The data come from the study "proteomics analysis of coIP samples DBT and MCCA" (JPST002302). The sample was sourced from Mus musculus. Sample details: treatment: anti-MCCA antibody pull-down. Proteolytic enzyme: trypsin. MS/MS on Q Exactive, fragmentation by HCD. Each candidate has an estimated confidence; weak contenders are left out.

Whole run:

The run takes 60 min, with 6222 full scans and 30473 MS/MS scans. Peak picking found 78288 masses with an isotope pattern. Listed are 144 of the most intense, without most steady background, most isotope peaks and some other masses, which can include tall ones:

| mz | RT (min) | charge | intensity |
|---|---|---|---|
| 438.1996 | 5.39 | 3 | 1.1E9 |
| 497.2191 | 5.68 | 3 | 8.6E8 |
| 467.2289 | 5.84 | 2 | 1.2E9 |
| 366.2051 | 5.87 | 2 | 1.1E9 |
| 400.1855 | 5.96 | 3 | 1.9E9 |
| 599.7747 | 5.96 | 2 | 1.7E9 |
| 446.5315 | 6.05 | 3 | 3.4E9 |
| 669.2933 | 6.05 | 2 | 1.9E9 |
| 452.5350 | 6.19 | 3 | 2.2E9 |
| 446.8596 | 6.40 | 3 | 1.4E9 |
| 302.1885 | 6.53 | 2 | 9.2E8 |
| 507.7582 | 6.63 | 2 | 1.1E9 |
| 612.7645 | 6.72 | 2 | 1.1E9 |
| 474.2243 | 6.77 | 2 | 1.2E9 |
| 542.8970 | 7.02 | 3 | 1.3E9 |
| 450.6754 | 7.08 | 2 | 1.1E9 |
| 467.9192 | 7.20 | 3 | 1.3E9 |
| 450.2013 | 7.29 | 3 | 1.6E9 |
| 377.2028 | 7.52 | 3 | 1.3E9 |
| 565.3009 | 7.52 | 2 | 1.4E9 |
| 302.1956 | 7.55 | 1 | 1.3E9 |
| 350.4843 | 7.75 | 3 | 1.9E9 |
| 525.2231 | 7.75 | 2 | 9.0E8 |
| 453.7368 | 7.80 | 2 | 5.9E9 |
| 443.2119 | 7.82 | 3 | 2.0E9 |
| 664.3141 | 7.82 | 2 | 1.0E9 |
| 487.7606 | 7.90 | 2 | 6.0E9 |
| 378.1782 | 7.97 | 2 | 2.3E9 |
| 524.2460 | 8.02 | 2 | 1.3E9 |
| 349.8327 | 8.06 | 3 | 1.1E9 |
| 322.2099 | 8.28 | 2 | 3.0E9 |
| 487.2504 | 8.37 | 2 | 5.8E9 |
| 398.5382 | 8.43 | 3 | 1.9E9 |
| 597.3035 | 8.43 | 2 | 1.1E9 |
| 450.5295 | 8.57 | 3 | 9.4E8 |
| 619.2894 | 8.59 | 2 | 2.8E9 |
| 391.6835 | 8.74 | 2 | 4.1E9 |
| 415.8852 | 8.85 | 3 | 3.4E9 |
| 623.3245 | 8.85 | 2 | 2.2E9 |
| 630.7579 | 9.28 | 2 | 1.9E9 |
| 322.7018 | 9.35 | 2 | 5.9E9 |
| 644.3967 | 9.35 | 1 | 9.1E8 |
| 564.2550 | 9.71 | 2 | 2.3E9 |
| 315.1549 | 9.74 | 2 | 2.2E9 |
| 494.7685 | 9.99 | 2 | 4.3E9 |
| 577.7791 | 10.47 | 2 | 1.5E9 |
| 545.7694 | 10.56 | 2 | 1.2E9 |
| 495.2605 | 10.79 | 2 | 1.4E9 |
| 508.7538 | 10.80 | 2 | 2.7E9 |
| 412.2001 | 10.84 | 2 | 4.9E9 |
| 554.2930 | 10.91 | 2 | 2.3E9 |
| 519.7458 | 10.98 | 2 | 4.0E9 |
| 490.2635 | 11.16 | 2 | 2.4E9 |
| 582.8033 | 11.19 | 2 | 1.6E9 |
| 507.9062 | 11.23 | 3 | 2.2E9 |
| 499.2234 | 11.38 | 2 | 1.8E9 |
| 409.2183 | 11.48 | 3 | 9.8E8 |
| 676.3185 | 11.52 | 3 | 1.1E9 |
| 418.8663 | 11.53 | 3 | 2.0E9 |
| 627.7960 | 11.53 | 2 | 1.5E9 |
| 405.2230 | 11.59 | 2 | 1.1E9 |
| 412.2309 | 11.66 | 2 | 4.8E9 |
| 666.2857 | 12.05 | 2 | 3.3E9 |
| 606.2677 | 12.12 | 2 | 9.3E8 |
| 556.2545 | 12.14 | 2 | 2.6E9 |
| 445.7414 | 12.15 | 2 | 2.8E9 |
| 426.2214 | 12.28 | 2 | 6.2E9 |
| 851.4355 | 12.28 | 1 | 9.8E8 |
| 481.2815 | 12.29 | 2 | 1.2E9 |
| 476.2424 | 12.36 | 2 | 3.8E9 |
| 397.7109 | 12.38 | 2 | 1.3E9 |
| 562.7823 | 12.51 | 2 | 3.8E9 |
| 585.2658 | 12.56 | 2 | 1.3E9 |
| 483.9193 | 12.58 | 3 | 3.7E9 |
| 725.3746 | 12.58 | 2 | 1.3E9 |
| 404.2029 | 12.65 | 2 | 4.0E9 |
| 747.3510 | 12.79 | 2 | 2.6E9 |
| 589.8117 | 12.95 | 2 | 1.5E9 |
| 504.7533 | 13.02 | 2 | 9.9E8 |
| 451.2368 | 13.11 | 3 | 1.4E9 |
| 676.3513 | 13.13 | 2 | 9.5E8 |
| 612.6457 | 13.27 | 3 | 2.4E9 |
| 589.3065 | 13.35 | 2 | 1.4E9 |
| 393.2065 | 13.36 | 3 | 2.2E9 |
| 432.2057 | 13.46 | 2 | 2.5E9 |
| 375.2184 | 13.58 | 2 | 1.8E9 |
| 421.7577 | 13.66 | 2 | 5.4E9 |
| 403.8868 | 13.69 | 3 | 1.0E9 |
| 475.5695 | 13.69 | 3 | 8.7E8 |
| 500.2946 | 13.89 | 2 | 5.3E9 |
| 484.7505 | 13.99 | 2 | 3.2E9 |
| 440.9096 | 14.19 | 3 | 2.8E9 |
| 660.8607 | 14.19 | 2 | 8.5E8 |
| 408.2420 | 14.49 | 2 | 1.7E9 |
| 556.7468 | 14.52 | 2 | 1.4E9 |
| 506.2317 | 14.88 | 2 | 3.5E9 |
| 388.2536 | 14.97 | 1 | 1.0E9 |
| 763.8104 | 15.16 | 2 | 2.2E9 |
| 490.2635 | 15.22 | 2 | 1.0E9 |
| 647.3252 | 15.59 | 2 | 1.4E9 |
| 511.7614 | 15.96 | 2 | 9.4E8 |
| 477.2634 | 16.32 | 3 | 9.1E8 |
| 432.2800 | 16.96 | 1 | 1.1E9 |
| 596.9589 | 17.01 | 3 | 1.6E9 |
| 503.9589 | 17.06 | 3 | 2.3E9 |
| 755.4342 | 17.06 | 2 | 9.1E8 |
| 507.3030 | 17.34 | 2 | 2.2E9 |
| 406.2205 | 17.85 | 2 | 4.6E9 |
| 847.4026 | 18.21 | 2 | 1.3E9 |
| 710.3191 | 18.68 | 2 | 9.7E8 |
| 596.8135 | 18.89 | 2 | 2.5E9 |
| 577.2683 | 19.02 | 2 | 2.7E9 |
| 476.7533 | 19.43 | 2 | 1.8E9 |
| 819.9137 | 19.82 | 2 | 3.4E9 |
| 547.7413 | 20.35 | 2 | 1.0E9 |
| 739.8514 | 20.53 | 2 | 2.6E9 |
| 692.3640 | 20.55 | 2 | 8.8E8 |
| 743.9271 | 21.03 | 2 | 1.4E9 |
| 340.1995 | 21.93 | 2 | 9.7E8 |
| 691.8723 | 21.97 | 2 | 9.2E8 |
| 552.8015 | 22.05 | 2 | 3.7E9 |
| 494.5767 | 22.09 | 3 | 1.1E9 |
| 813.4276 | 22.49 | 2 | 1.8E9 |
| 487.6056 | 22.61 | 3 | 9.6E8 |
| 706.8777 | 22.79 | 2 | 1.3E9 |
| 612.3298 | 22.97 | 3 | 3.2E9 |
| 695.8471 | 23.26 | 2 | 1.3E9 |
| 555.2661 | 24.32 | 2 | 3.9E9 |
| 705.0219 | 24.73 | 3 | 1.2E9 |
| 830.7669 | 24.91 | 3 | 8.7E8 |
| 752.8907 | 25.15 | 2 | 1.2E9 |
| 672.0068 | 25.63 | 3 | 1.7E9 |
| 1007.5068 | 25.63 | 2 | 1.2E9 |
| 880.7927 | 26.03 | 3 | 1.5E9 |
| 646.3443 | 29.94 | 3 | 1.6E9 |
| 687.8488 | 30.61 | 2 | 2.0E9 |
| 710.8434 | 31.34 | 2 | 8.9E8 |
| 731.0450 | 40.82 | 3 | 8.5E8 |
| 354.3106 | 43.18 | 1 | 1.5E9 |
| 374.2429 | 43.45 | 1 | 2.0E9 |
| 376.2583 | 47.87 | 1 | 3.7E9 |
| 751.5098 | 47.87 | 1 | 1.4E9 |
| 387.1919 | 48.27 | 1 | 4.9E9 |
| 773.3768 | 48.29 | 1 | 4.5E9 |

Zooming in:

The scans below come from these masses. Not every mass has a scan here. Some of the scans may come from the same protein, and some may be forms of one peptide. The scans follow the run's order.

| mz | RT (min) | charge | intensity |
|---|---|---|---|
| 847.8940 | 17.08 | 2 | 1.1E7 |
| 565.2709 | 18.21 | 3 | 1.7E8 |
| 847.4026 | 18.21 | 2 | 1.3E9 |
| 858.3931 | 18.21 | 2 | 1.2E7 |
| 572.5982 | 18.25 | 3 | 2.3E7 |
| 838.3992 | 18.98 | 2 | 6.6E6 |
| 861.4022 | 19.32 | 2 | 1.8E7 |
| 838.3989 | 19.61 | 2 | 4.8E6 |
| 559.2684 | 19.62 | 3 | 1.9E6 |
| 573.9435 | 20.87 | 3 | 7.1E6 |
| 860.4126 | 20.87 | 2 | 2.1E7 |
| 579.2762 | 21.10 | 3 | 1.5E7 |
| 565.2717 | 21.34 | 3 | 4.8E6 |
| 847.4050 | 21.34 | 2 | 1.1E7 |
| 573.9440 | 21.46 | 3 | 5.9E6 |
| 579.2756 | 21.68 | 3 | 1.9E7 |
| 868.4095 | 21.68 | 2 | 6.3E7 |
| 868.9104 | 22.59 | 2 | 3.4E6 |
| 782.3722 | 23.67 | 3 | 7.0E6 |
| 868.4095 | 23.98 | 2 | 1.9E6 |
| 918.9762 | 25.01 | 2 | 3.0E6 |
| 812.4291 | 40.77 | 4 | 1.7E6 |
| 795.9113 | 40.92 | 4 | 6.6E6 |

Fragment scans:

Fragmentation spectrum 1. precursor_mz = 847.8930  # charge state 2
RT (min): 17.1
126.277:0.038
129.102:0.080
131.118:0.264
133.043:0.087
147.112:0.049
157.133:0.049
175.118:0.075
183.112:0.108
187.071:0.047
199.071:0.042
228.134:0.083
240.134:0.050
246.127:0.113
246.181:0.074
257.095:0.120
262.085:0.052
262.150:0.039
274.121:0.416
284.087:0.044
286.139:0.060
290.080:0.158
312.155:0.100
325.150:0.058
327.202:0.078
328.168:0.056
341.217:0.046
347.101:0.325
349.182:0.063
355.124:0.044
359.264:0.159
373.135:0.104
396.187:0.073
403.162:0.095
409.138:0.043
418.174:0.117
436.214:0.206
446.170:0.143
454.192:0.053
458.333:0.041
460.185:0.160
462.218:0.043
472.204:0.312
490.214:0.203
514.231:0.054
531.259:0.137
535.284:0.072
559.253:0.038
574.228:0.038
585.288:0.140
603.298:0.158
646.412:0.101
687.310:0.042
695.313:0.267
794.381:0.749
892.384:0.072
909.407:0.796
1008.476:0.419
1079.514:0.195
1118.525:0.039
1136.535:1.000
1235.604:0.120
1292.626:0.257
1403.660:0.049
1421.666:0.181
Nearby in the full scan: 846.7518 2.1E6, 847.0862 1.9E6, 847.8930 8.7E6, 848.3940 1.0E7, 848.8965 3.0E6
Candidate sequences:
1) LC[Carbamidomethyl]EGVGAVN[Deamidated]VC[Carbamidomethyl]VSSSR, very strong
Annotated peaks: y1 +R = 175.118; y2 +S = 262.150; y3 +S = 349.182; y4 +S = 436.214; y5 +V = 535.284; y6 +C[Carbamidomethyl] = 695.313; y7 +V = 794.381; y8 +N[Deamidated] = 909.407; y9 +V = 1008.476; y10 +A = 1079.514; y11 +G = 1136.535; y12 +V = 1235.604; y13 +G = 1292.626; y14 +E = 1421.666; b2 +LC[Carbamidomethyl] = 274.121; b3 +E = 403.162; b4 +G = 460.185; b5 +V = 559.253; b7 +GA = 687.310; y8-NH3 = 892.384; y10-H2O++ = 531.259; y11-H2O = 1118.525; y14-H2O = 1403.660; a2 = 246.127; internal-EG = 187.071; internal-VGA = 228.134; internal-C[Carbamidomethyl]E-CO = 262.085; internal-EGV = 286.139; internal-C[Carbamidomethyl]E = 290.080; internal-VGAV = 327.202; internal-C[Carbamidomethyl]EG = 347.101; internal-C[Carbamidomethyl]EGV = 446.170; immonium C(cam) = 133.043

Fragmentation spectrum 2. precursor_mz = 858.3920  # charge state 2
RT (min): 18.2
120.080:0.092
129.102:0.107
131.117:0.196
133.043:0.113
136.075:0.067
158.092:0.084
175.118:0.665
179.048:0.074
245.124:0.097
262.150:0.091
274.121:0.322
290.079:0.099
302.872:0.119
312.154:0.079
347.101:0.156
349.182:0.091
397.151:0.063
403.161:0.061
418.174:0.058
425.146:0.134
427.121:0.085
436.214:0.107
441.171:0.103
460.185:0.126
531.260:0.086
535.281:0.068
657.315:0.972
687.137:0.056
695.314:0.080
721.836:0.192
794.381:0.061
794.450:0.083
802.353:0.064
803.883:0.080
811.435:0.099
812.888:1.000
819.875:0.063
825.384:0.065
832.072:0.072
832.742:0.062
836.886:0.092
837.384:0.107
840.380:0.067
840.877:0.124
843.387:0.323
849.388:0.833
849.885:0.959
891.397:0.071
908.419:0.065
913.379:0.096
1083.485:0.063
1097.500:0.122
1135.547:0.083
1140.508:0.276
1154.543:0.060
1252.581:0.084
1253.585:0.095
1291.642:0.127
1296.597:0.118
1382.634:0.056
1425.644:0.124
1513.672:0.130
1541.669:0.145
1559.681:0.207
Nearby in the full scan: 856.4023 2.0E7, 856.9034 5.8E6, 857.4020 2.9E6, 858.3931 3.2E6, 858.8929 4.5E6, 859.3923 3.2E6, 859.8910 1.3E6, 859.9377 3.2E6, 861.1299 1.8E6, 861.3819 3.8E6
Relative to scan 1, this peptide measures about 21.00 Da heavier. The peaks in common include that scan's b2, y1, y2, y3, y4, y5, y6 and y7.
Candidate sequences:
1) LC[Carbamidomethyl]EGVGAVNVC[Carbamidomethyl]VSSSR, carrying a sodium ion in place of a proton (+21.982 Da) at an undetermined site, strong
Annotated peaks: y1 +R = 175.118; y2 +S = 262.150; y3 +S = 349.182; y4 +S = 436.214; y5 +V = 535.281; y6 +C[Carbamidomethyl] = 695.314; y7 +V = 794.381; y8 +N = 908.419; y11 +GAV = 1135.547; y13 +GV = 1291.642; y14++ +E[Cation:Na] = 721.836; b2 +LC[Carbamidomethyl] = 274.121; b3 +E[Cation:Na] = 425.146; b15 = 1541.669; y1-NH3 = 158.092; y2-NH3 = 245.124; y8-NH3 = 891.397; y10-NH3++ = 531.260; y14-NH3 = 1425.644; a3 = 397.151; a15 = 1513.672; parent-H2O++ = 849.388; parent-NH3++ = 849.885; immonium C(cam) = 133.043

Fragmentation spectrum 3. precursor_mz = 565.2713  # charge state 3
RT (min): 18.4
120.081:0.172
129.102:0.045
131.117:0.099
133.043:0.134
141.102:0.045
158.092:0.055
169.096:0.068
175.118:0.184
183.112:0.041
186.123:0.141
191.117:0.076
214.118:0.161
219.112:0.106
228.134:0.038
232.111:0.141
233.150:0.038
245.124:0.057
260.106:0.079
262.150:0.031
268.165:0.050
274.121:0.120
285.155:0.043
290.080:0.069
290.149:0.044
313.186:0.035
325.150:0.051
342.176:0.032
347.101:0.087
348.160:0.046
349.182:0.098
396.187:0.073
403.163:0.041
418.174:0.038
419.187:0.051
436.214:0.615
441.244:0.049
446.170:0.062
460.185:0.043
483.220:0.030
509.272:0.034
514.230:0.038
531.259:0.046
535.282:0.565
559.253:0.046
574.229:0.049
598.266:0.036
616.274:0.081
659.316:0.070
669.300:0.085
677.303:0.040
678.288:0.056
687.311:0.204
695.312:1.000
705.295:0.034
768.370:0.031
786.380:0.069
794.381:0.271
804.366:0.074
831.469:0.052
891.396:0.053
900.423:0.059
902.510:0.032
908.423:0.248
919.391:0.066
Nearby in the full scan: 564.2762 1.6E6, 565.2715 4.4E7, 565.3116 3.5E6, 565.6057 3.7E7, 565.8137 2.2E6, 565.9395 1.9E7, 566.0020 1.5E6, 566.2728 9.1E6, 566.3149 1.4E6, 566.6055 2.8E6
Against scan 1, the neutral mass is about 0.98 Da lighter. Recurring here: scan 1's b7, y1, y2, y3, y4, y5, y6 and y7. Shifted by that mass: scan 1's y8 to 908.423.
Candidate sequences:
1) LC[Carbamidomethyl]EGVGAVNVC[Carbamidomethyl]VSSSR, very strong
Annotated peaks: y1 +R = 175.118; y2 +S = 262.150; y3 +S = 349.182; y4 +S = 436.214; y5 +V = 535.282; y6 +C[Carbamidomethyl] = 695.312; y6++ = 348.160; y7 +V = 794.381; y8 +N = 908.423; b2 +LC[Carbamidomethyl] = 274.121; b3 +E = 403.163; b4 +G = 460.185; b5 +V = 559.253; b6 +G = 616.274; b7 +A = 687.311; b8 +V = 786.380; b9 +N = 900.423; y1-NH3 = 158.092; y2-NH3 = 245.124; y4-NH3 = 419.187; y6-H2O = 677.303; y6-NH3 = 678.288; y8-NH3 = 891.396; y10-NH3++ = 531.259; b6-H2O = 598.266; b7-H2O = 669.300; b8-H2O = 768.370; a7 = 659.316; internal-VN-CO = 186.123; internal-VN = 214.118; internal-VGA = 228.134; internal-VC[Carbamidomethyl]-CO = 232.111; internal-VC[Carbamidomethyl] = 260.106; internal-AVN = 285.155; internal-C[Carbamidomethyl]E = 290.080; internal-VNV = 313.186; internal-GAVN = 342.176; internal-C[Carbamidomethyl]EG = 347.101; internal-C[Carbamidomethyl]EGV = 446.170; immonium C(cam) = 133.043

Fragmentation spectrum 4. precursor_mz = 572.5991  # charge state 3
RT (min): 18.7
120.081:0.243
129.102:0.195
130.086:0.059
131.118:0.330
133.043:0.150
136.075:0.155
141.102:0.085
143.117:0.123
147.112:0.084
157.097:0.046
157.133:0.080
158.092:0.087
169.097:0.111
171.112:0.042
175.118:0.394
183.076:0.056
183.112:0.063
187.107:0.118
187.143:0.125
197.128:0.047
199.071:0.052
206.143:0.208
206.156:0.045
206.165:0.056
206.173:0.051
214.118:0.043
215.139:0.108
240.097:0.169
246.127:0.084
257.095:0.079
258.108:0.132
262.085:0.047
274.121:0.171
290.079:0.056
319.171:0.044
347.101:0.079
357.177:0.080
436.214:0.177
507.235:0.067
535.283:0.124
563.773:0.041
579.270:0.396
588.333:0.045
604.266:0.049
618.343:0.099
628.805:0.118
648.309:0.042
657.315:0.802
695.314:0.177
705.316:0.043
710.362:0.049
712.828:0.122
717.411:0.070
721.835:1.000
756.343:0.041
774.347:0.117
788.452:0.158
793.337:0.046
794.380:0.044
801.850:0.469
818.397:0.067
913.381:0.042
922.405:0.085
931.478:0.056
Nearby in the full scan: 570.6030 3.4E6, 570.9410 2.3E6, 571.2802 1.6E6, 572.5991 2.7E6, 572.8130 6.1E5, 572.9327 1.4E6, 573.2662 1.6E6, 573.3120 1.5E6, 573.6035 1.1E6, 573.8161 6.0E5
The same neutral mass and time as scan 2, whose b2, y4, y5, y6, y7 and y14++ recur. So this is probably the same peptide, although on its own this scan gives no match.
Candidate sequences: no confident match

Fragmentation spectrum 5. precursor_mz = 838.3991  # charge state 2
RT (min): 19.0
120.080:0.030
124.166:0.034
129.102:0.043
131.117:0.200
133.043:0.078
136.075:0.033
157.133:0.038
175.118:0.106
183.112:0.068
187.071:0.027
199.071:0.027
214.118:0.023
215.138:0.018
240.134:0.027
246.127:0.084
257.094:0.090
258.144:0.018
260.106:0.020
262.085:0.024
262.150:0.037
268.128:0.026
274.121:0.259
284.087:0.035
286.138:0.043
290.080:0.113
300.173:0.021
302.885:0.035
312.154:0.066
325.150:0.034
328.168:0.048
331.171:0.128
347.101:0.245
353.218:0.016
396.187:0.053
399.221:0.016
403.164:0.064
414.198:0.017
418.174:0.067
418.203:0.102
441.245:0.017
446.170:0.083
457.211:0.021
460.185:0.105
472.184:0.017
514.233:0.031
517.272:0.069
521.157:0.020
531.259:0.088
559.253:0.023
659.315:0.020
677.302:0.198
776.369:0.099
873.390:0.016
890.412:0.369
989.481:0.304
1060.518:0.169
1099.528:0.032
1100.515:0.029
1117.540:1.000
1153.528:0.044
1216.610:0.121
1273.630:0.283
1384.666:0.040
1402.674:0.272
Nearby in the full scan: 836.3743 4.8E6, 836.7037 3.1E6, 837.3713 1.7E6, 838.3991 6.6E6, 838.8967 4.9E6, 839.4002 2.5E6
Relative to scan 3, this peptide measures about 18.01 Da lighter. The peaks in common include that scan's b2, b3, b4, b5, y1 and y2. Shifted by that mass: scan 3's y3 to 331.171, y4 to 418.203, y5 to 517.272, y6 to 677.302, y7 to 776.369.
Candidate sequences:
1) LC[Carbamidomethyl]EGVGAVNVC[Carbamidomethyl]VSS[Dehydrated]SR, moderate
2) LC[Carbamidomethyl]EGVGAVNVC[Carbamidomethyl]VSSS[Dehydrated]R, very weak
3) LC[Carbamidomethyl]EGVGAVNVC[Carbamidomethyl]VS[Dehydrated]SSR, very weak
Annotated peaks under the best match: y1 +R = 175.118; y2 +S = 262.150; y3 +S[Dehydrated] = 331.171; y4 +S = 418.203; y5 +V = 517.272; y6 +C[Carbamidomethyl] = 677.302; y7 +V = 776.369; y8 +N = 890.412; y9 +V = 989.481; y10 +A = 1060.518; y11 +G = 1117.540; y12 +V = 1216.610; y13 +G = 1273.630; y14 +E = 1402.674; b2 +LC[Carbamidomethyl] = 274.121; b3 +E = 403.164; b4 +G = 460.185; b5 +V = 559.253; y8-NH3 = 873.390; y11-H2O = 1099.528; y11-NH3 = 1100.515; y14-H2O = 1384.666; a2 = 246.127; a5 = 531.259; internal-EG = 187.071; internal-VN = 214.118; internal-VC[Carbamidomethyl] = 260.106; internal-C[Carbamidomethyl]E-CO = 262.085; internal-EGV-H2O = 268.128; internal-EGV = 286.138; internal-C[Carbamidomethyl]E = 290.080; internal-C[Carbamidomethyl]EG = 347.101; internal-C[Carbamidomethyl]EGV = 446.170; immonium C(cam) = 133.043

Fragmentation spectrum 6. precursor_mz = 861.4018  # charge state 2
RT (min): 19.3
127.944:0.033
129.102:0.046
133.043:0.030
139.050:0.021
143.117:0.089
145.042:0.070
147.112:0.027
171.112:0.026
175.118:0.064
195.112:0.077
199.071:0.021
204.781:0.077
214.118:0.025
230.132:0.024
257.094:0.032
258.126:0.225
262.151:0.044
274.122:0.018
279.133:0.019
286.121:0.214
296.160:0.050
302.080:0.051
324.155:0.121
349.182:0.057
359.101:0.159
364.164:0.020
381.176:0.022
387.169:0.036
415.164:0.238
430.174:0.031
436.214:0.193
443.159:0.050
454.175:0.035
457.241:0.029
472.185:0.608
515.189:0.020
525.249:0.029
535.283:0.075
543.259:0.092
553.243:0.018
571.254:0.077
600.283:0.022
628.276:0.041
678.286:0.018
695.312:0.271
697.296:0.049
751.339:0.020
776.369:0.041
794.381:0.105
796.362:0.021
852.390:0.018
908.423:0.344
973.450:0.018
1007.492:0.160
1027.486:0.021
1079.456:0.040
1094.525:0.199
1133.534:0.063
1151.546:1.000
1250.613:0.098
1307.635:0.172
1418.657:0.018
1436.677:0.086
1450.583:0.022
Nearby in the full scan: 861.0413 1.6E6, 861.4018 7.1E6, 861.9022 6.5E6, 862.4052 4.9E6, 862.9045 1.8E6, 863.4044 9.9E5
Candidate sequences: not identified

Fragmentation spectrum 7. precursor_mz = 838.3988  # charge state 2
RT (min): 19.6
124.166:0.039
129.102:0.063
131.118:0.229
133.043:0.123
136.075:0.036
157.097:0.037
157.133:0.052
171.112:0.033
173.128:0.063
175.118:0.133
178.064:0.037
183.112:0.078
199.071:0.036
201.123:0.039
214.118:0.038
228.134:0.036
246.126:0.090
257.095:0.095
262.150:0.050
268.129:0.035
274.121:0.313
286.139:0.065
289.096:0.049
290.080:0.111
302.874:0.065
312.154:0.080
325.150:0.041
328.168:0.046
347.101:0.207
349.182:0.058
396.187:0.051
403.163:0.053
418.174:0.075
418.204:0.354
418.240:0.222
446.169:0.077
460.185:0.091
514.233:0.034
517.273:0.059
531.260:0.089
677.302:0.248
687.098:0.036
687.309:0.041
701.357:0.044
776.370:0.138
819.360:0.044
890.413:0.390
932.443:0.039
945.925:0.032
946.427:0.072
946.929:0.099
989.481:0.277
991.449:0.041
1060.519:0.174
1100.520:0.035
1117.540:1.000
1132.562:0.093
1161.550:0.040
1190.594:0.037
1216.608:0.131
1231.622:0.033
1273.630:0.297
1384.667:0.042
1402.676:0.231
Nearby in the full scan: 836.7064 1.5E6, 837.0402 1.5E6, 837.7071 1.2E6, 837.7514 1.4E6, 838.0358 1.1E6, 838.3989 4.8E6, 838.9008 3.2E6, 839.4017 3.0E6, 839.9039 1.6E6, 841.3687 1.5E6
Compared with scan 3, the neutral mass is about 18.01 Da lighter. The peaks in common include that scan's b2, b3, b4, b7, y1, y2 and y3. Shifted by that mass: scan 3's y4 to 418.204, y5 to 517.273, y6 to 677.302, y7 to 776.370, y8 to 890.413.
Candidate sequences:
1) LC[Carbamidomethyl]EGVGAVNVC[Carbamidomethyl]VS[Dehydrated]SSR, strong
Annotated peaks: y1 +R = 175.118; y2 +S = 262.150; y3 +S = 349.182; y4 +S[Dehydrated] = 418.204; y5 +V = 517.273; y6 +C[Carbamidomethyl] = 677.302; y7 +V = 776.370; y8 +N = 890.413; y9 +V = 989.481; y10 +A = 1060.519; y11 +G = 1117.540; y12 +V = 1216.608; y13 +G = 1273.630; y14 +E = 1402.676; b2 +LC[Carbamidomethyl] = 274.121; b3 +E = 403.163; b4 +G = 460.185; b7 +VGA = 687.309; y11-NH3 = 1100.520; y14-H2O = 1384.667; a2 = 246.126; internal-GV-CO = 129.102; internal-GV = 157.097; internal-AV = 171.112; internal-VN = 214.118; internal-VGA = 228.134; internal-EGV-H2O = 268.129; internal-EGV = 286.139; internal-C[Carbamidomethyl]E = 290.080; internal-C[Carbamidomethyl]EG = 347.101; internal-C[Carbamidomethyl]EGV = 446.169; immonium C(cam) = 133.043

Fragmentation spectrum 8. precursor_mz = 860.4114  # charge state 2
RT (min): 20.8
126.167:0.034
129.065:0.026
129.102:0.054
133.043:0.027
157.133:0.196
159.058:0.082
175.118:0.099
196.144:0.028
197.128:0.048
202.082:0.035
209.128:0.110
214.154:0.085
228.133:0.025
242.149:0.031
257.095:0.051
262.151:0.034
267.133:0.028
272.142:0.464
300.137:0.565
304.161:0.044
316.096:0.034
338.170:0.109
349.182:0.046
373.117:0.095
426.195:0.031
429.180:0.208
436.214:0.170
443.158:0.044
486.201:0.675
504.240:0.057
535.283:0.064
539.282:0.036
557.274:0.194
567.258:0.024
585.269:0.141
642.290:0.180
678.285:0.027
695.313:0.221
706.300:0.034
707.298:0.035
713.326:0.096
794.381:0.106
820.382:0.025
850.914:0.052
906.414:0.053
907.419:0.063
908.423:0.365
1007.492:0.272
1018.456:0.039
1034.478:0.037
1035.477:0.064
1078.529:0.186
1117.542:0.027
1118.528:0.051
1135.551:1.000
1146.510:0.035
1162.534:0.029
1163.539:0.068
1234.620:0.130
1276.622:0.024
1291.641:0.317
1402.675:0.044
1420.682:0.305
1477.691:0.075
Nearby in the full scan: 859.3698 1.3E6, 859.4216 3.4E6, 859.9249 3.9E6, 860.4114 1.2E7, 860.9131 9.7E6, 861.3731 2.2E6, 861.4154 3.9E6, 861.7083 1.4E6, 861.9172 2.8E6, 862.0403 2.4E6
Relative to scan 3, this peptide measures about 26.02 Da heavier. The peaks in common include that scan's y1, y2, y3, y4, y5, y6, y7 and y8. Shifted by that mass: scan 3's b2 to 300.137, b3 to 429.180, b4 to 486.201, b5 to 585.269, b6 to 642.290.
Candidate sequences:
1) [Delta:H(2)C(2)]-LC[Carbamidomethyl]EGVGAVNVC[Carbamidomethyl]VSSSR, strong
Annotated peaks: y1 +R = 175.118; y2 +S = 262.151; y3 +S = 349.182; y4 +S = 436.214; y5 +V = 535.283; y6 +C[Carbamidomethyl] = 695.313; y7 +V = 794.381; y8 +N = 908.423; y9 +V = 1007.492; y10 +A = 1078.529; y11 +G = 1135.551; y12 +V = 1234.620; y13 +G = 1291.641; y14 +E = 1420.682; b2 +[Delta:H(2)C(2)]-LC[Carbamidomethyl] = 300.137; b3 +E = 429.180; b4 +G = 486.201; b5 +V = 585.269; b6 +G = 642.290; b7 +A = 713.326; y6-NH3 = 678.285; y11-H2O = 1117.542; y11-NH3 = 1118.528; y14-H2O = 1402.675; b5-H2O = 567.258; a2 = 272.142; a5 = 557.274; internal-GA = 129.065; internal-VGA = 228.133; immonium C(cam) = 133.043

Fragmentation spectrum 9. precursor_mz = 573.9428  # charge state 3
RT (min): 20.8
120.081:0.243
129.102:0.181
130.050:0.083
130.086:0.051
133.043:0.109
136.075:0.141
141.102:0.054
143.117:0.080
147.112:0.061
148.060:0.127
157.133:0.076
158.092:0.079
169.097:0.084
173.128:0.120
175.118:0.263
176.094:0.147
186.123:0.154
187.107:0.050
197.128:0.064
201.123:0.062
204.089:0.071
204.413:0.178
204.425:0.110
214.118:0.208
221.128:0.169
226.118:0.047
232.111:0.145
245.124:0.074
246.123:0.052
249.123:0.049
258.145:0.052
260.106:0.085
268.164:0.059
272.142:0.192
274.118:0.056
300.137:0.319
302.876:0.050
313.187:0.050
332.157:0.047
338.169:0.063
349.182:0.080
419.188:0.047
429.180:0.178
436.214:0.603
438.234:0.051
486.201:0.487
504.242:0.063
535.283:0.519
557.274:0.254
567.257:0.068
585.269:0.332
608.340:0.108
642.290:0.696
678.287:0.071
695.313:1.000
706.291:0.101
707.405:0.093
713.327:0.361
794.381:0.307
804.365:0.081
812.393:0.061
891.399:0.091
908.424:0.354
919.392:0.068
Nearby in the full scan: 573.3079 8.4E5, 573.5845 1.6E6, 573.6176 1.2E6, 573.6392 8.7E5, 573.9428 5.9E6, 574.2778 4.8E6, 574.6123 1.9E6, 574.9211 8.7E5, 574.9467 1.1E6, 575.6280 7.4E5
The same neutral mass as scan 8, at another charge and at about the same time. The peaks in common include scan 8's b7, y1, y3, y4, y5, y6, y7 and y8.
Candidate sequences:
1) [Delta:H(2)C(2)]-LC[Carbamidomethyl]EGVGAVNVC[Carbamidomethyl]VSSSR, strong
Annotated peaks: y1 +R = 175.118; y3 +SS = 349.182; y4 +S = 436.214; y5 +V = 535.283; y6 +C[Carbamidomethyl] = 695.313; y7 +V = 794.381; y8 +N = 908.424; b2 +[Delta:H(2)C(2)]-LC[Carbamidomethyl] = 300.137; b3 +E = 429.180; b4 +G = 486.201; b5 +V = 585.269; b6 +G = 642.290; b7 +A = 713.327; b8 +V = 812.393; y1-NH3 = 158.092; y2-NH3 = 245.124; y3-NH3 = 332.157; y4-NH3 = 419.188; y6-NH3 = 678.287; y8-NH3 = 891.399; b5-H2O = 567.257; a2 = 272.142; a5 = 557.274; internal-VS-H2O = 169.097; internal-VN-CO = 186.123; internal-VS = 187.107; internal-VN = 214.118; internal-VC[Carbamidomethyl]-CO = 232.111; internal-VC[Carbamidomethyl] = 260.106; internal-VNV = 313.187; immonium C(cam) = 133.043

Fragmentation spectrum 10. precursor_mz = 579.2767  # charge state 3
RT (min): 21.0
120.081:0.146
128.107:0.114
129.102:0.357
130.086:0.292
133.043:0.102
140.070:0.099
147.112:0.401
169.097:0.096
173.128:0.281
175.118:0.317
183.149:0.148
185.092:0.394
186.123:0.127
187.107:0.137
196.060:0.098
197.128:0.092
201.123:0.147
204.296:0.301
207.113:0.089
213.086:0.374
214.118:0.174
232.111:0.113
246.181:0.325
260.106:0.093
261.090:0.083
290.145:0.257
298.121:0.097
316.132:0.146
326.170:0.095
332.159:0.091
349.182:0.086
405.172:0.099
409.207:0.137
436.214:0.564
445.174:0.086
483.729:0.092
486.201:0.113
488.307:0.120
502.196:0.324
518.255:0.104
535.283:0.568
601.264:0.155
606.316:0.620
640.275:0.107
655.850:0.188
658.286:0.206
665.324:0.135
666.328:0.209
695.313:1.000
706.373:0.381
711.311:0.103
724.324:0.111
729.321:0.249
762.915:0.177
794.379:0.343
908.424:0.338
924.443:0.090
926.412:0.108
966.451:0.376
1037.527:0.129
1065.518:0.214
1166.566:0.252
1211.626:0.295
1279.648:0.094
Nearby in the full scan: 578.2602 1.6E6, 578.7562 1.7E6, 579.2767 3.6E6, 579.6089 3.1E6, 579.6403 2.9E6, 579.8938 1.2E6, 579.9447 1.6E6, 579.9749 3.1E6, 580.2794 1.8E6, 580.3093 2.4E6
Against scan 3, the neutral mass is about 42.02 Da heavier. The peaks in common include scan 3's y1, y3, y4, y5, y6, y7 and y8. Moved by the same mass: that scan's b2 to 316.132, b3 to 445.174, b4 to 502.196, b5 to 601.264, b6 to 658.286.
Candidate sequences:
1) [Acetyl]-LC[Carbamidomethyl]EGVGAVNVC[Carbamidomethyl]VSSSR, strong
Annotated peaks: y1 +R = 175.118; y3 +SS = 349.182; y4 +S = 436.214; y5 +V = 535.283; y6 +C[Carbamidomethyl] = 695.313; y7 +V = 794.379; y8 +N = 908.424; b2 +[Acetyl]-LC[Carbamidomethyl] = 316.132; b3 +E = 445.174; b4 +G = 502.196; b5 +V = 601.264; b6 +G = 658.286; b7 +A = 729.321; y3-NH3 = 332.159; y5-NH3 = 518.255; b2-H2O = 298.121; b6-H2O = 640.275; b7-H2O = 711.311; a1 = 128.107; internal-GVG = 214.118; immonium C(cam) = 133.043

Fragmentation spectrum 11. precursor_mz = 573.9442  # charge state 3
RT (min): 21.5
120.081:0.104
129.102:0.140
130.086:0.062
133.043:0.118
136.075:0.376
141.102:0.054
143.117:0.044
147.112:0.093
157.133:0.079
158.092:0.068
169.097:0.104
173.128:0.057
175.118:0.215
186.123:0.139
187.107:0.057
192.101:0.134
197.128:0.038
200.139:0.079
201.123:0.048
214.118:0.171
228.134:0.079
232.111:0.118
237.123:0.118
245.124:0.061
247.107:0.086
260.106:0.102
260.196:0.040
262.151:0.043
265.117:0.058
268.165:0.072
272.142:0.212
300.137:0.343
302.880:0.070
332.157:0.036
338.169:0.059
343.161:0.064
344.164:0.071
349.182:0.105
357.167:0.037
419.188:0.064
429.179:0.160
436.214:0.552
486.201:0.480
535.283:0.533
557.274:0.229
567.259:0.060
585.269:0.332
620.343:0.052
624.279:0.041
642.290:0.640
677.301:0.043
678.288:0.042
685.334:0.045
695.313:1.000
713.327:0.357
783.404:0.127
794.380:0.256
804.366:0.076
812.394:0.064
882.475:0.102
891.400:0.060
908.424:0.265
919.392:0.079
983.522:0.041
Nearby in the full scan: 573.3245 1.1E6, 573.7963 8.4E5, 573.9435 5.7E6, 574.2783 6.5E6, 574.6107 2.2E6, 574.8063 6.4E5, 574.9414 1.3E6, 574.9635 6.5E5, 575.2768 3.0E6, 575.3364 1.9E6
Same neutral mass as scan 8, in a different charge state. The peaks in common include that scan's y1, y2, y3, y4, y5, y6, y7 and y8.
Candidate sequences:
1) [Delta:H(2)C(2)]-LC[Carbamidomethyl]EGVGAVNVC[Carbamidomethyl]VSSSR, strong
Annotated peaks: y1 +R = 175.118; y2 +S = 262.151; y3 +S = 349.182; y4 +S = 436.214; y5 +V = 535.283; y6 +C[Carbamidomethyl] = 695.313; y7 +V = 794.380; y8 +N = 908.424; b2 +[Delta:H(2)C(2)]-LC[Carbamidomethyl] = 300.137; b3 +E = 429.179; b4 +G = 486.201; b5 +V = 585.269; b6 +G = 642.290; b7 +A = 713.327; b8 +V = 812.394; y1-NH3 = 158.092; y2-NH3 = 245.124; y3-NH3 = 332.157; y4-NH3 = 419.188; y6-H2O = 677.301; y6-NH3 = 678.288; y8-NH3 = 891.400; b5-H2O = 567.259; b6-H2O = 624.279; a2 = 272.142; a5 = 557.274; a7 = 685.334; internal-VS-H2O = 169.097; internal-VN-CO = 186.123; internal-VS = 187.107; internal-VN = 214.118; internal-VGA = 228.134; internal-VC[Carbamidomethyl]-CO = 232.111; internal-VC[Carbamidomethyl] = 260.106; internal-EGVG = 343.161; immonium C(cam) = 133.043

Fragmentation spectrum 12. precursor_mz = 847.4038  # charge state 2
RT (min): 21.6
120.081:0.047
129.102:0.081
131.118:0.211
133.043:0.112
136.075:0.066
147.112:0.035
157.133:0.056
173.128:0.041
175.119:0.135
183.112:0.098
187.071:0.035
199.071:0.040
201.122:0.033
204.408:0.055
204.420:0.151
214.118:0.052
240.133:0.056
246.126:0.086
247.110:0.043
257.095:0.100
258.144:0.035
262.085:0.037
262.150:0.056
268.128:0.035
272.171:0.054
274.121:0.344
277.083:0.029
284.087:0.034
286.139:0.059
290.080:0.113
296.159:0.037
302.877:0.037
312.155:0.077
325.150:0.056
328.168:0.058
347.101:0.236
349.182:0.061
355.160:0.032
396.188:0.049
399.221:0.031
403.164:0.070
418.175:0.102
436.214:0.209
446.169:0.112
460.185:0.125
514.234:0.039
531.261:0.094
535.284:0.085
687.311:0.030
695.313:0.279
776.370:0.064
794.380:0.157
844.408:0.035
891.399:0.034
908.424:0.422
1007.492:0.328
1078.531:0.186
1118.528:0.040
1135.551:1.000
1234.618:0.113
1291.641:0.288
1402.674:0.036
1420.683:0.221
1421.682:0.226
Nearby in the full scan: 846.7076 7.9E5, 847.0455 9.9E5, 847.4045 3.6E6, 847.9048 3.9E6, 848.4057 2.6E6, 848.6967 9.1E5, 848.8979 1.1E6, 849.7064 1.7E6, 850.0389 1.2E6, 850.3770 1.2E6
Same neutral mass as scan 3, in a different charge state, but 3 min later. Recurring here: scan 3's y1, y2, y3, y4, y5, y6, y7 and y8.
Candidate sequences:
1) LC[Carbamidomethyl]EGVGAVNVC[Carbamidomethyl]VSSSR, very strong
Annotated peaks: y1 +R = 175.119; y2 +S = 262.150; y3 +S = 349.182; y4 +S = 436.214; y5 +V = 535.284; y6 +C[Carbamidomethyl] = 695.313; y7 +V = 794.380; y8 +N = 908.424; y9 +V = 1007.492; y10 +A = 1078.531; y11 +G = 1135.551; y12 +V = 1234.618; y13 +G = 1291.641; y14 +E = 1420.683; b2 +LC[Carbamidomethyl] = 274.121; b3 +E = 403.164; b4 +G = 460.185; b7 +VGA = 687.311; y7-H2O = 776.370; y8-NH3 = 891.399; y11-NH3 = 1118.528; y14-H2O = 1402.674; a2 = 246.126; internal-EG = 187.071; internal-VN = 214.118; internal-C[Carbamidomethyl]E-CO = 262.085; internal-EGV-H2O = 268.128; internal-EGV = 286.139; internal-C[Carbamidomethyl]E = 290.080; internal-C[Carbamidomethyl]EG = 347.101; internal-C[Carbamidomethyl]EGV = 446.169; immonium C(cam) = 133.043; y14 13C = 1421.682

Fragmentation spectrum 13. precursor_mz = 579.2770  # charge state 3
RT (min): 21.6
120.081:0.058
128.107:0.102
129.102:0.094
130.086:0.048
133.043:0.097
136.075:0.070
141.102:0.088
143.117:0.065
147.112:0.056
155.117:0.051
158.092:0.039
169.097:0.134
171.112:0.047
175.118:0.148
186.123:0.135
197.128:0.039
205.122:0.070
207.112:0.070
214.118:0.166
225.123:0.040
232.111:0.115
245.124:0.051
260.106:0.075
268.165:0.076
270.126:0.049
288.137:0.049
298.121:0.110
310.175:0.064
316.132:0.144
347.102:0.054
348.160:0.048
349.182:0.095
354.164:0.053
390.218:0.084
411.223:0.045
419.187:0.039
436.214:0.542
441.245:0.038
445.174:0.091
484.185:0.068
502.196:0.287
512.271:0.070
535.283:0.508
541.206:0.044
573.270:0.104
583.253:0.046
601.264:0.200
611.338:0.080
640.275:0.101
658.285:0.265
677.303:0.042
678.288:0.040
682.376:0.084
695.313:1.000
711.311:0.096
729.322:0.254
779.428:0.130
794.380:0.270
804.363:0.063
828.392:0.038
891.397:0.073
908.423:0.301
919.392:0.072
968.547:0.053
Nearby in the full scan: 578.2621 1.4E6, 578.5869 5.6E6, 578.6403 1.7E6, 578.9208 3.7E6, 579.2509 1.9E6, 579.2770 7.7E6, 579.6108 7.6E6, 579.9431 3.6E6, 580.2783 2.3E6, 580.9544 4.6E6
Same precursor as scan 10. Shared peaks include scan 10's b7, y1, y3, y4, y5, y6, y7 and y8.
Candidate sequences:
1) [Acetyl]-LC[Carbamidomethyl]EGVGAVNVC[Carbamidomethyl]VSSSR, strong
Annotated peaks: y1 +R = 175.118; y3 +SS = 349.182; y4 +S = 436.214; y5 +V = 535.283; y6 +C[Carbamidomethyl] = 695.313; y6++ = 348.160; y7 +V = 794.380; y8 +N = 908.423; b2 +[Acetyl]-LC[Carbamidomethyl] = 316.132; b3 +E = 445.174; b4 +G = 502.196; b5 +V = 601.264; b6 +G = 658.285; b7 +A = 729.322; b8 +V = 828.392; y1-NH3 = 158.092; y2-NH3 = 245.124; y4-NH3 = 419.187; y6-H2O = 677.303; y6-NH3 = 678.288; y8-NH3 = 891.397; b2-H2O = 298.121; b4-H2O = 484.185; b5-H2O = 583.253; b6-H2O = 640.275; b7-H2O = 711.311; a1 = 128.107; a2 = 288.137; parent-H2O+++ = 573.270; internal-AV-CO = 143.117; internal-AV = 171.112; internal-VN-CO = 186.123; internal-VN = 214.118; internal-VC[Carbamidomethyl]-CO = 232.111; internal-VC[Carbamidomethyl] = 260.106; internal-C[Carbamidomethyl]EG = 347.102; immonium C(cam) = 133.043

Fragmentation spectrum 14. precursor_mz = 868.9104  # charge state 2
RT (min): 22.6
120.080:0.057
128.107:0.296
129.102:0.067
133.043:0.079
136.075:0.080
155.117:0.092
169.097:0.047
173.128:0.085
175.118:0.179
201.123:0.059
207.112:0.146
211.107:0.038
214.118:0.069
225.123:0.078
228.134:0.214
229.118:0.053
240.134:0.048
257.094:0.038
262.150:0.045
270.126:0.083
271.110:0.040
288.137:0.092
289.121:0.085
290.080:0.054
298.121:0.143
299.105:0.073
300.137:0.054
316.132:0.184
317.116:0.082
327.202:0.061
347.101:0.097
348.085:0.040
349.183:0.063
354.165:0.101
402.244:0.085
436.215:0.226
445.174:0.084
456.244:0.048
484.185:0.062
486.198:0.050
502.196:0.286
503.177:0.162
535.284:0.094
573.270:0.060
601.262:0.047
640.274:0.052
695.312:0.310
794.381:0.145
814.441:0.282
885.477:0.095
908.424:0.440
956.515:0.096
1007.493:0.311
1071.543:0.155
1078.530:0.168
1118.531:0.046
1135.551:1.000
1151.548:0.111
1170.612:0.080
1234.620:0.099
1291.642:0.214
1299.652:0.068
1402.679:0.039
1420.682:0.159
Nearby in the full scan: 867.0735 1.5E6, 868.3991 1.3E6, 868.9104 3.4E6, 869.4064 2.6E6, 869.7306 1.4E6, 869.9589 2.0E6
Against scan 12, this peptide measures about 43.01 Da heavier. Recurring here: that scan's y7, y8, y9, y10, y11, y12, y13 and y14.
Candidate sequences:
1) [Carbamyl]-LC[Carbamidomethyl]EGVGAVNVC[Carbamidomethyl]VSSSR, strong
Annotated peaks: y1 +R = 175.118; y2 +S = 262.150; y3 +S = 349.183; y4 +S = 436.215; y5 +V = 535.284; y6 +C[Carbamidomethyl] = 695.312; y7 +V = 794.381; y8 +N = 908.424; y9 +V = 1007.493; y10 +A = 1078.530; y11 +G = 1135.551; y12 +V = 1234.620; y13 +G = 1291.642; y14 +E = 1420.682; y11-NH3 = 1118.531; y14-H2O = 1402.679; a1 = 129.102; internal-VN = 214.118; internal-VGA = 228.134; internal-C[Carbamidomethyl]E = 290.080; internal-VGAV = 327.202; internal-C[Carbamidomethyl]EG = 347.101; immonium C(cam) = 133.043

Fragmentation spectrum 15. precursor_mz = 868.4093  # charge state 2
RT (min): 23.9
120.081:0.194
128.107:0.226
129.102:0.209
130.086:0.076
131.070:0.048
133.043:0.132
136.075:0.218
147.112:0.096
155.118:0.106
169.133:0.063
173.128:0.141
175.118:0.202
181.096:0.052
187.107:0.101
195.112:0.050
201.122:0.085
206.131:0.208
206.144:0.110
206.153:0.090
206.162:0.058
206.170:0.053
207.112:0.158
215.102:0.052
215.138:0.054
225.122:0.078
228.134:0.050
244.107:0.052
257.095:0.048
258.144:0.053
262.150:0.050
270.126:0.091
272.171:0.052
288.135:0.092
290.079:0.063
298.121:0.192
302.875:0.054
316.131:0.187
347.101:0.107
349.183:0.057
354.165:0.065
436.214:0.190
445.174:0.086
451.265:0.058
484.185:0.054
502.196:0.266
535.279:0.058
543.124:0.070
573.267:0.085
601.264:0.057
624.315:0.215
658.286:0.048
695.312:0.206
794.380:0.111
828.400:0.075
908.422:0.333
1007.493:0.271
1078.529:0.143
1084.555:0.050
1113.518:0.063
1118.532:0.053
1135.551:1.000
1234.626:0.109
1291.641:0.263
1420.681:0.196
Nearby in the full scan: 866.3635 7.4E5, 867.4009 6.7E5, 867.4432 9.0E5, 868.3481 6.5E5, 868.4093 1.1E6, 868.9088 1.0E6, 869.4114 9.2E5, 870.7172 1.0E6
Same neutral mass as scan 10, in a different charge state, but 3 min later. Recurring here: that scan's b6, y1, y3, y4, y5, y6, y7 and y8.
Candidate sequences:
1) [Acetyl]-LC[Carbamidomethyl]EGVGAVNVC[Carbamidomethyl]VSSSR, strong
Annotated peaks: y1 +R = 175.118; y2 +S = 262.150; y3 +S = 349.183; y4 +S = 436.214; y5 +V = 535.279; y6 +C[Carbamidomethyl] = 695.312; y7 +V = 794.380; y8 +N = 908.422; y9 +V = 1007.493; y10 +A = 1078.529; y11 +G = 1135.551; y12 +V = 1234.626; y13 +G = 1291.641; y14 +E = 1420.681; b2 +[Acetyl]-LC[Carbamidomethyl] = 316.131; b3 +E = 445.174; b4 +G = 502.196; b5 +V = 601.264; b6 +G = 658.286; y11-NH3 = 1118.532; b2-H2O = 298.121; b4-H2O = 484.185; a1 = 128.107; a2 = 288.135; a5 = 573.267; internal-VS = 187.107; internal-VGA = 228.134; internal-C[Carbamidomethyl]E = 290.079; internal-C[Carbamidomethyl]EG = 347.101; immonium C(cam) = 133.043

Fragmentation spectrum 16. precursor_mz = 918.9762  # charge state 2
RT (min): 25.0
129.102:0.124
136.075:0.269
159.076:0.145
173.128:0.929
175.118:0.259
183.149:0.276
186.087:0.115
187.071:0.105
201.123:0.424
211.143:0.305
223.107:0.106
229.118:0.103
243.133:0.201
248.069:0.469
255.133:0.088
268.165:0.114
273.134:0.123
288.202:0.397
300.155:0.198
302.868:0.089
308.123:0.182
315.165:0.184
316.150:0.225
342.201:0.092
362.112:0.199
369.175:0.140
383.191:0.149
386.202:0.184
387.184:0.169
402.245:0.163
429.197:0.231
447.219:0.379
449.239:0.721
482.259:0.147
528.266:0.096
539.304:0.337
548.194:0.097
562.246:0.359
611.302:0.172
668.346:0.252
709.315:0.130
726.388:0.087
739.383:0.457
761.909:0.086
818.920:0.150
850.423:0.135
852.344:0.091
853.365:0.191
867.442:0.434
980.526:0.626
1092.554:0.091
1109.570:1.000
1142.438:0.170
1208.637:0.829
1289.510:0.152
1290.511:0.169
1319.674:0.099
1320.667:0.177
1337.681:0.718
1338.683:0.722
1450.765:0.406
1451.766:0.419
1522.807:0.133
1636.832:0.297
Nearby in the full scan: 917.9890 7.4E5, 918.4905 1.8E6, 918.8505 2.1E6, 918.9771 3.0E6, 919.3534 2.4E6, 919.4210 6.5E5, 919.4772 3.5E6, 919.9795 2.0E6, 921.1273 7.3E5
Candidate sequences:
1) TVNALETELQAQHNLR, moderate
Annotated peaks: y1 +R = 175.118; y2 +L = 288.202; y3 +N = 402.245; y4 +H = 539.304; y11 = 1338.683; y12 +L = 1451.766; y12++ = 726.388; y13 +A = 1522.807; y13++ = 761.909; y14 +N = 1636.832; y14++ = 818.920; b2 +TV = 201.123; b3 +N = 315.165; b4 +A = 386.202; y11-H2O = 1320.667; b4-NH3 = 369.175; b5-NH3 = 482.259; b6-NH3 = 611.302; a2 = 173.128

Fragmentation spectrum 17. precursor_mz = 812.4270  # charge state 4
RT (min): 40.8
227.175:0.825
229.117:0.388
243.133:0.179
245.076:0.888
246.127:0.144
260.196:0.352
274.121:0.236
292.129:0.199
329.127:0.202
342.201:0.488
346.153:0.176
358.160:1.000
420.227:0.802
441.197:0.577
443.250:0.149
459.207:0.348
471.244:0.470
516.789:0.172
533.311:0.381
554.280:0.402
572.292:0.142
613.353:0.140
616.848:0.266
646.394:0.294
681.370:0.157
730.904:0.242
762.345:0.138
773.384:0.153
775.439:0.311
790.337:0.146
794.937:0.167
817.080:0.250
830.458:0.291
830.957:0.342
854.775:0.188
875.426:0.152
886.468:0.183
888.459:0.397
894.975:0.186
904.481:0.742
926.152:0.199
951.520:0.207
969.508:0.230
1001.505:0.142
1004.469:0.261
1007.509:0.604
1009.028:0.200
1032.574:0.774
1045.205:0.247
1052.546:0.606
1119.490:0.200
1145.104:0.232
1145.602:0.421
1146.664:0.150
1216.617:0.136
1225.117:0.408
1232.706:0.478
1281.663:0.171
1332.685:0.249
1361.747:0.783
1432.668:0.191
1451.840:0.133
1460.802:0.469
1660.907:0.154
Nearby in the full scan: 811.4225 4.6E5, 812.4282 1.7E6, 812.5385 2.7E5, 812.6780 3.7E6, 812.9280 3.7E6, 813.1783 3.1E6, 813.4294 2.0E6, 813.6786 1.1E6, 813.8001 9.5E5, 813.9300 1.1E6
Candidate sequences:
1) ILDELTLC[Carbamidomethyl]K[Carbamidomethyl]SDLEAQVESLKEELLC[Carbamidomethyl]LK, weak
2) ILDELTLC[Carbamidomethyl]K[Carbamidomethyl]SDLEAQVESLKEELIC[Carbamidomethyl]LK, weak
Annotated peaks under the best match: y2 +LK = 260.196; y3 +C[Carbamidomethyl] = 420.227; y4 +L = 533.311; y5 +L = 646.394; y6 +E = 775.439; y7 +E = 904.481; y8 +K = 1032.574; y8++ = 516.789; y10++ +SL = 616.848; y11++ +E = 681.370; y12 +V = 1460.802; y12++ = 730.904; y13++ +Q = 794.937; y14++ +A = 830.458; y15++ +E = 894.975; y16++ +L = 951.520; y17++ +D = 1009.028; y18++ +S = 1052.546; y19++ +K[Carbamidomethyl] = 1145.104; y20++ +C[Carbamidomethyl] = 1225.117; y20+++ = 817.080; y21++ +L = 1281.663; y21+++ = 854.775; y22+++ +T = 888.459; y23+++ +L = 926.152; y25+++ +DE = 1007.509; y26+++ +L = 1045.205; b2 +IL = 227.175; b3 +D = 342.201; b4 +E = 471.244; y7-H2O = 886.468; a4 = 443.250; internal-LD = 229.117; internal-EL = 243.133; internal-DE = 245.076; internal-LC[Carbamidomethyl]-CO = 246.127; internal-LC[Carbamidomethyl] = 274.121; internal-C[Carbamidomethyl]K[Carbamidomethyl] = 346.153; internal-LDE = 358.160; internal-DELT = 459.207; y14++ 13C = 830.957; y19++ 13C = 1145.602

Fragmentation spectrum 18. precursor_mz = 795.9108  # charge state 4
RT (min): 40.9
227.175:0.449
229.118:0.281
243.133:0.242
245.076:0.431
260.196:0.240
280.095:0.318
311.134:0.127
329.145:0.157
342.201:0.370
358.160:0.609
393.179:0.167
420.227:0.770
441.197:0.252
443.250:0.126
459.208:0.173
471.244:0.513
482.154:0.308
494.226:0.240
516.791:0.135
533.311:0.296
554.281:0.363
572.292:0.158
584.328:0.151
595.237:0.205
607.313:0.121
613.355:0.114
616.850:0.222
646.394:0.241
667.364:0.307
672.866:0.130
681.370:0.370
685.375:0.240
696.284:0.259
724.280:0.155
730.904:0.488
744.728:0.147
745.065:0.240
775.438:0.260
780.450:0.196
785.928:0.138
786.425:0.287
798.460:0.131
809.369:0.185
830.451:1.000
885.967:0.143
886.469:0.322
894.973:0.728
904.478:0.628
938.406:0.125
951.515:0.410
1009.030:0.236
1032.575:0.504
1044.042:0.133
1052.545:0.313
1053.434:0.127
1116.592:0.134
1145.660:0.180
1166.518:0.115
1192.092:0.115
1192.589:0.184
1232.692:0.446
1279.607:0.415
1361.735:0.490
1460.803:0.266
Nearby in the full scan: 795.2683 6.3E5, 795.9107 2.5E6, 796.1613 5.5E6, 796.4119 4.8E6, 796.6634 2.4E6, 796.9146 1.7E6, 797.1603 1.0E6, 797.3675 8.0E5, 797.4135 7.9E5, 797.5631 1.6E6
Candidate sequences:
1) ILDELTLC[Trioxidation]KSDLEAQVESLKEELLC[Carbamidomethyl]LK, weak
2) ILDELTLC[Trioxidation]KSDLEAQVESLKEELIC[Carbamidomethyl]LK, weak
Annotated peaks under the best match: y2 +LK = 260.196; y3 +C[Carbamidomethyl] = 420.227; y4 +L = 533.311; y5 +L = 646.394; y6 +E = 775.438; y7 +E = 904.478; y8 +K = 1032.575; y8++ = 516.791; y9 +L = 1145.660; y10 +S = 1232.692; y10++ = 616.850; y11 +E = 1361.735; y11++ = 681.370; y12 +V = 1460.803; y12++ = 730.904; y14++ +AQ = 830.451; y15++ +E = 894.973; y16++ +L = 951.515; y17++ +D = 1009.030; y18++ +S = 1052.545; y19++ +K = 1116.592; y19+++ = 744.728; y20++ +C[Trioxidation] = 1192.092; b2 +IL = 227.175; b3 +D = 342.201; b4 +E = 471.244; b5 +L = 584.328; b6 +T = 685.375; b7 +L = 798.460; b11 = 1279.607; y7-H2O = 886.469; y13-H2O++ = 785.928; y13-NH3++ = 786.425; y15-H2O++ = 885.967; b6-H2O = 667.364; b7-H2O = 780.450; a4 = 443.250; internal-LD = 229.118; internal-EL = 243.133; internal-DE = 245.076; internal-C[Trioxidation]K = 280.095; internal-EAQ-H2O = 311.134; internal-EAQ = 329.145; internal-LDE = 358.160; internal-LC[Trioxidation]K = 393.179; internal-DELT = 459.208; internal-C[Trioxidation]KSD = 482.154; internal-TLC[Trioxidation]K = 494.226; y19+++ 13C = 745.065; y20++ 13C = 1192.589

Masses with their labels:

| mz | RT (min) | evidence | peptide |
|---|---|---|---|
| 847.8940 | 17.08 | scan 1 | LC[Carbamidomethyl]EGVGAVN[Deamidated]VC[Carbamidomethyl]VSSSR |
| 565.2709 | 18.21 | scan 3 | LC[Carbamidomethyl]EGVGAVNVC[Carbamidomethyl]VSSSR |
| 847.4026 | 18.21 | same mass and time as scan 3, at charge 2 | LC[Carbamidomethyl]EGVGAVNVC[Carbamidomethyl]VSSSR |
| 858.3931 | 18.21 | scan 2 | LC[Carbamidomethyl]EGVGAVNVC[Carbamidomethyl]VSSSR and a sodium ion in place of a proton (+21.982 Da), position not fixed by the fragments |
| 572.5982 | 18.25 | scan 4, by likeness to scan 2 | LC[Carbamidomethyl]EGVGAVNVC[Carbamidomethyl]VSSSR, carrying a sodium ion in place of a proton (+21.982 Da) at an undetermined site |
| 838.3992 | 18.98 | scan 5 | LC[Carbamidomethyl]EGVGAVNVC[Carbamidomethyl]VSS[Dehydrated]SR (site uncertain) |
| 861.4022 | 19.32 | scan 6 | unknown |
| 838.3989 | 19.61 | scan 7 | LC[Carbamidomethyl]EGVGAVNVC[Carbamidomethyl]VS[Dehydrated]SSR |
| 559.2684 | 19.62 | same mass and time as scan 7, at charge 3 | LC[Carbamidomethyl]EGVGAVNVC[Carbamidomethyl]VS[Dehydrated]SSR |
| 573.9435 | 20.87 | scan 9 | [Delta:H(2)C(2)]-LC[Carbamidomethyl]EGVGAVNVC[Carbamidomethyl]VSSSR |
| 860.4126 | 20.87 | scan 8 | [Delta:H(2)C(2)]-LC[Carbamidomethyl]EGVGAVNVC[Carbamidomethyl]VSSSR |
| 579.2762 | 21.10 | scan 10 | [Acetyl]-LC[Carbamidomethyl]EGVGAVNVC[Carbamidomethyl]VSSSR |
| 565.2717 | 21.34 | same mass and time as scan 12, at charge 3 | LC[Carbamidomethyl]EGVGAVNVC[Carbamidomethyl]VSSSR |
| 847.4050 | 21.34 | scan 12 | LC[Carbamidomethyl]EGVGAVNVC[Carbamidomethyl]VSSSR |
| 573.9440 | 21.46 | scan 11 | [Delta:H(2)C(2)]-LC[Carbamidomethyl]EGVGAVNVC[Carbamidomethyl]VSSSR |
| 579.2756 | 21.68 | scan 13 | [Acetyl]-LC[Carbamidomethyl]EGVGAVNVC[Carbamidomethyl]VSSSR |
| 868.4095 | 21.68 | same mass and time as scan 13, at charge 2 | [Acetyl]-LC[Carbamidomethyl]EGVGAVNVC[Carbamidomethyl]VSSSR |
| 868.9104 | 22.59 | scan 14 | [Carbamyl]-LC[Carbamidomethyl]EGVGAVNVC[Carbamidomethyl]VSSSR |
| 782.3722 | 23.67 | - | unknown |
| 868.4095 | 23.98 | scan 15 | [Acetyl]-LC[Carbamidomethyl]EGVGAVNVC[Carbamidomethyl]VSSSR |
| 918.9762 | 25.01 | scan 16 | TVNALETELQAQHNLR (uncertain) |
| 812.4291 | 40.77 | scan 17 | ILDELTLC[Carbamidomethyl]K[Carbamidomethyl]SDLEAQVESLKEELLC[Carbamidomethyl]LK (I or L uncertain) |
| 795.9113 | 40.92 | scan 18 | ILDELTLC[Trioxidation]KSDLEAQVESLKEELLC[Carbamidomethyl]LK (I or L uncertain) |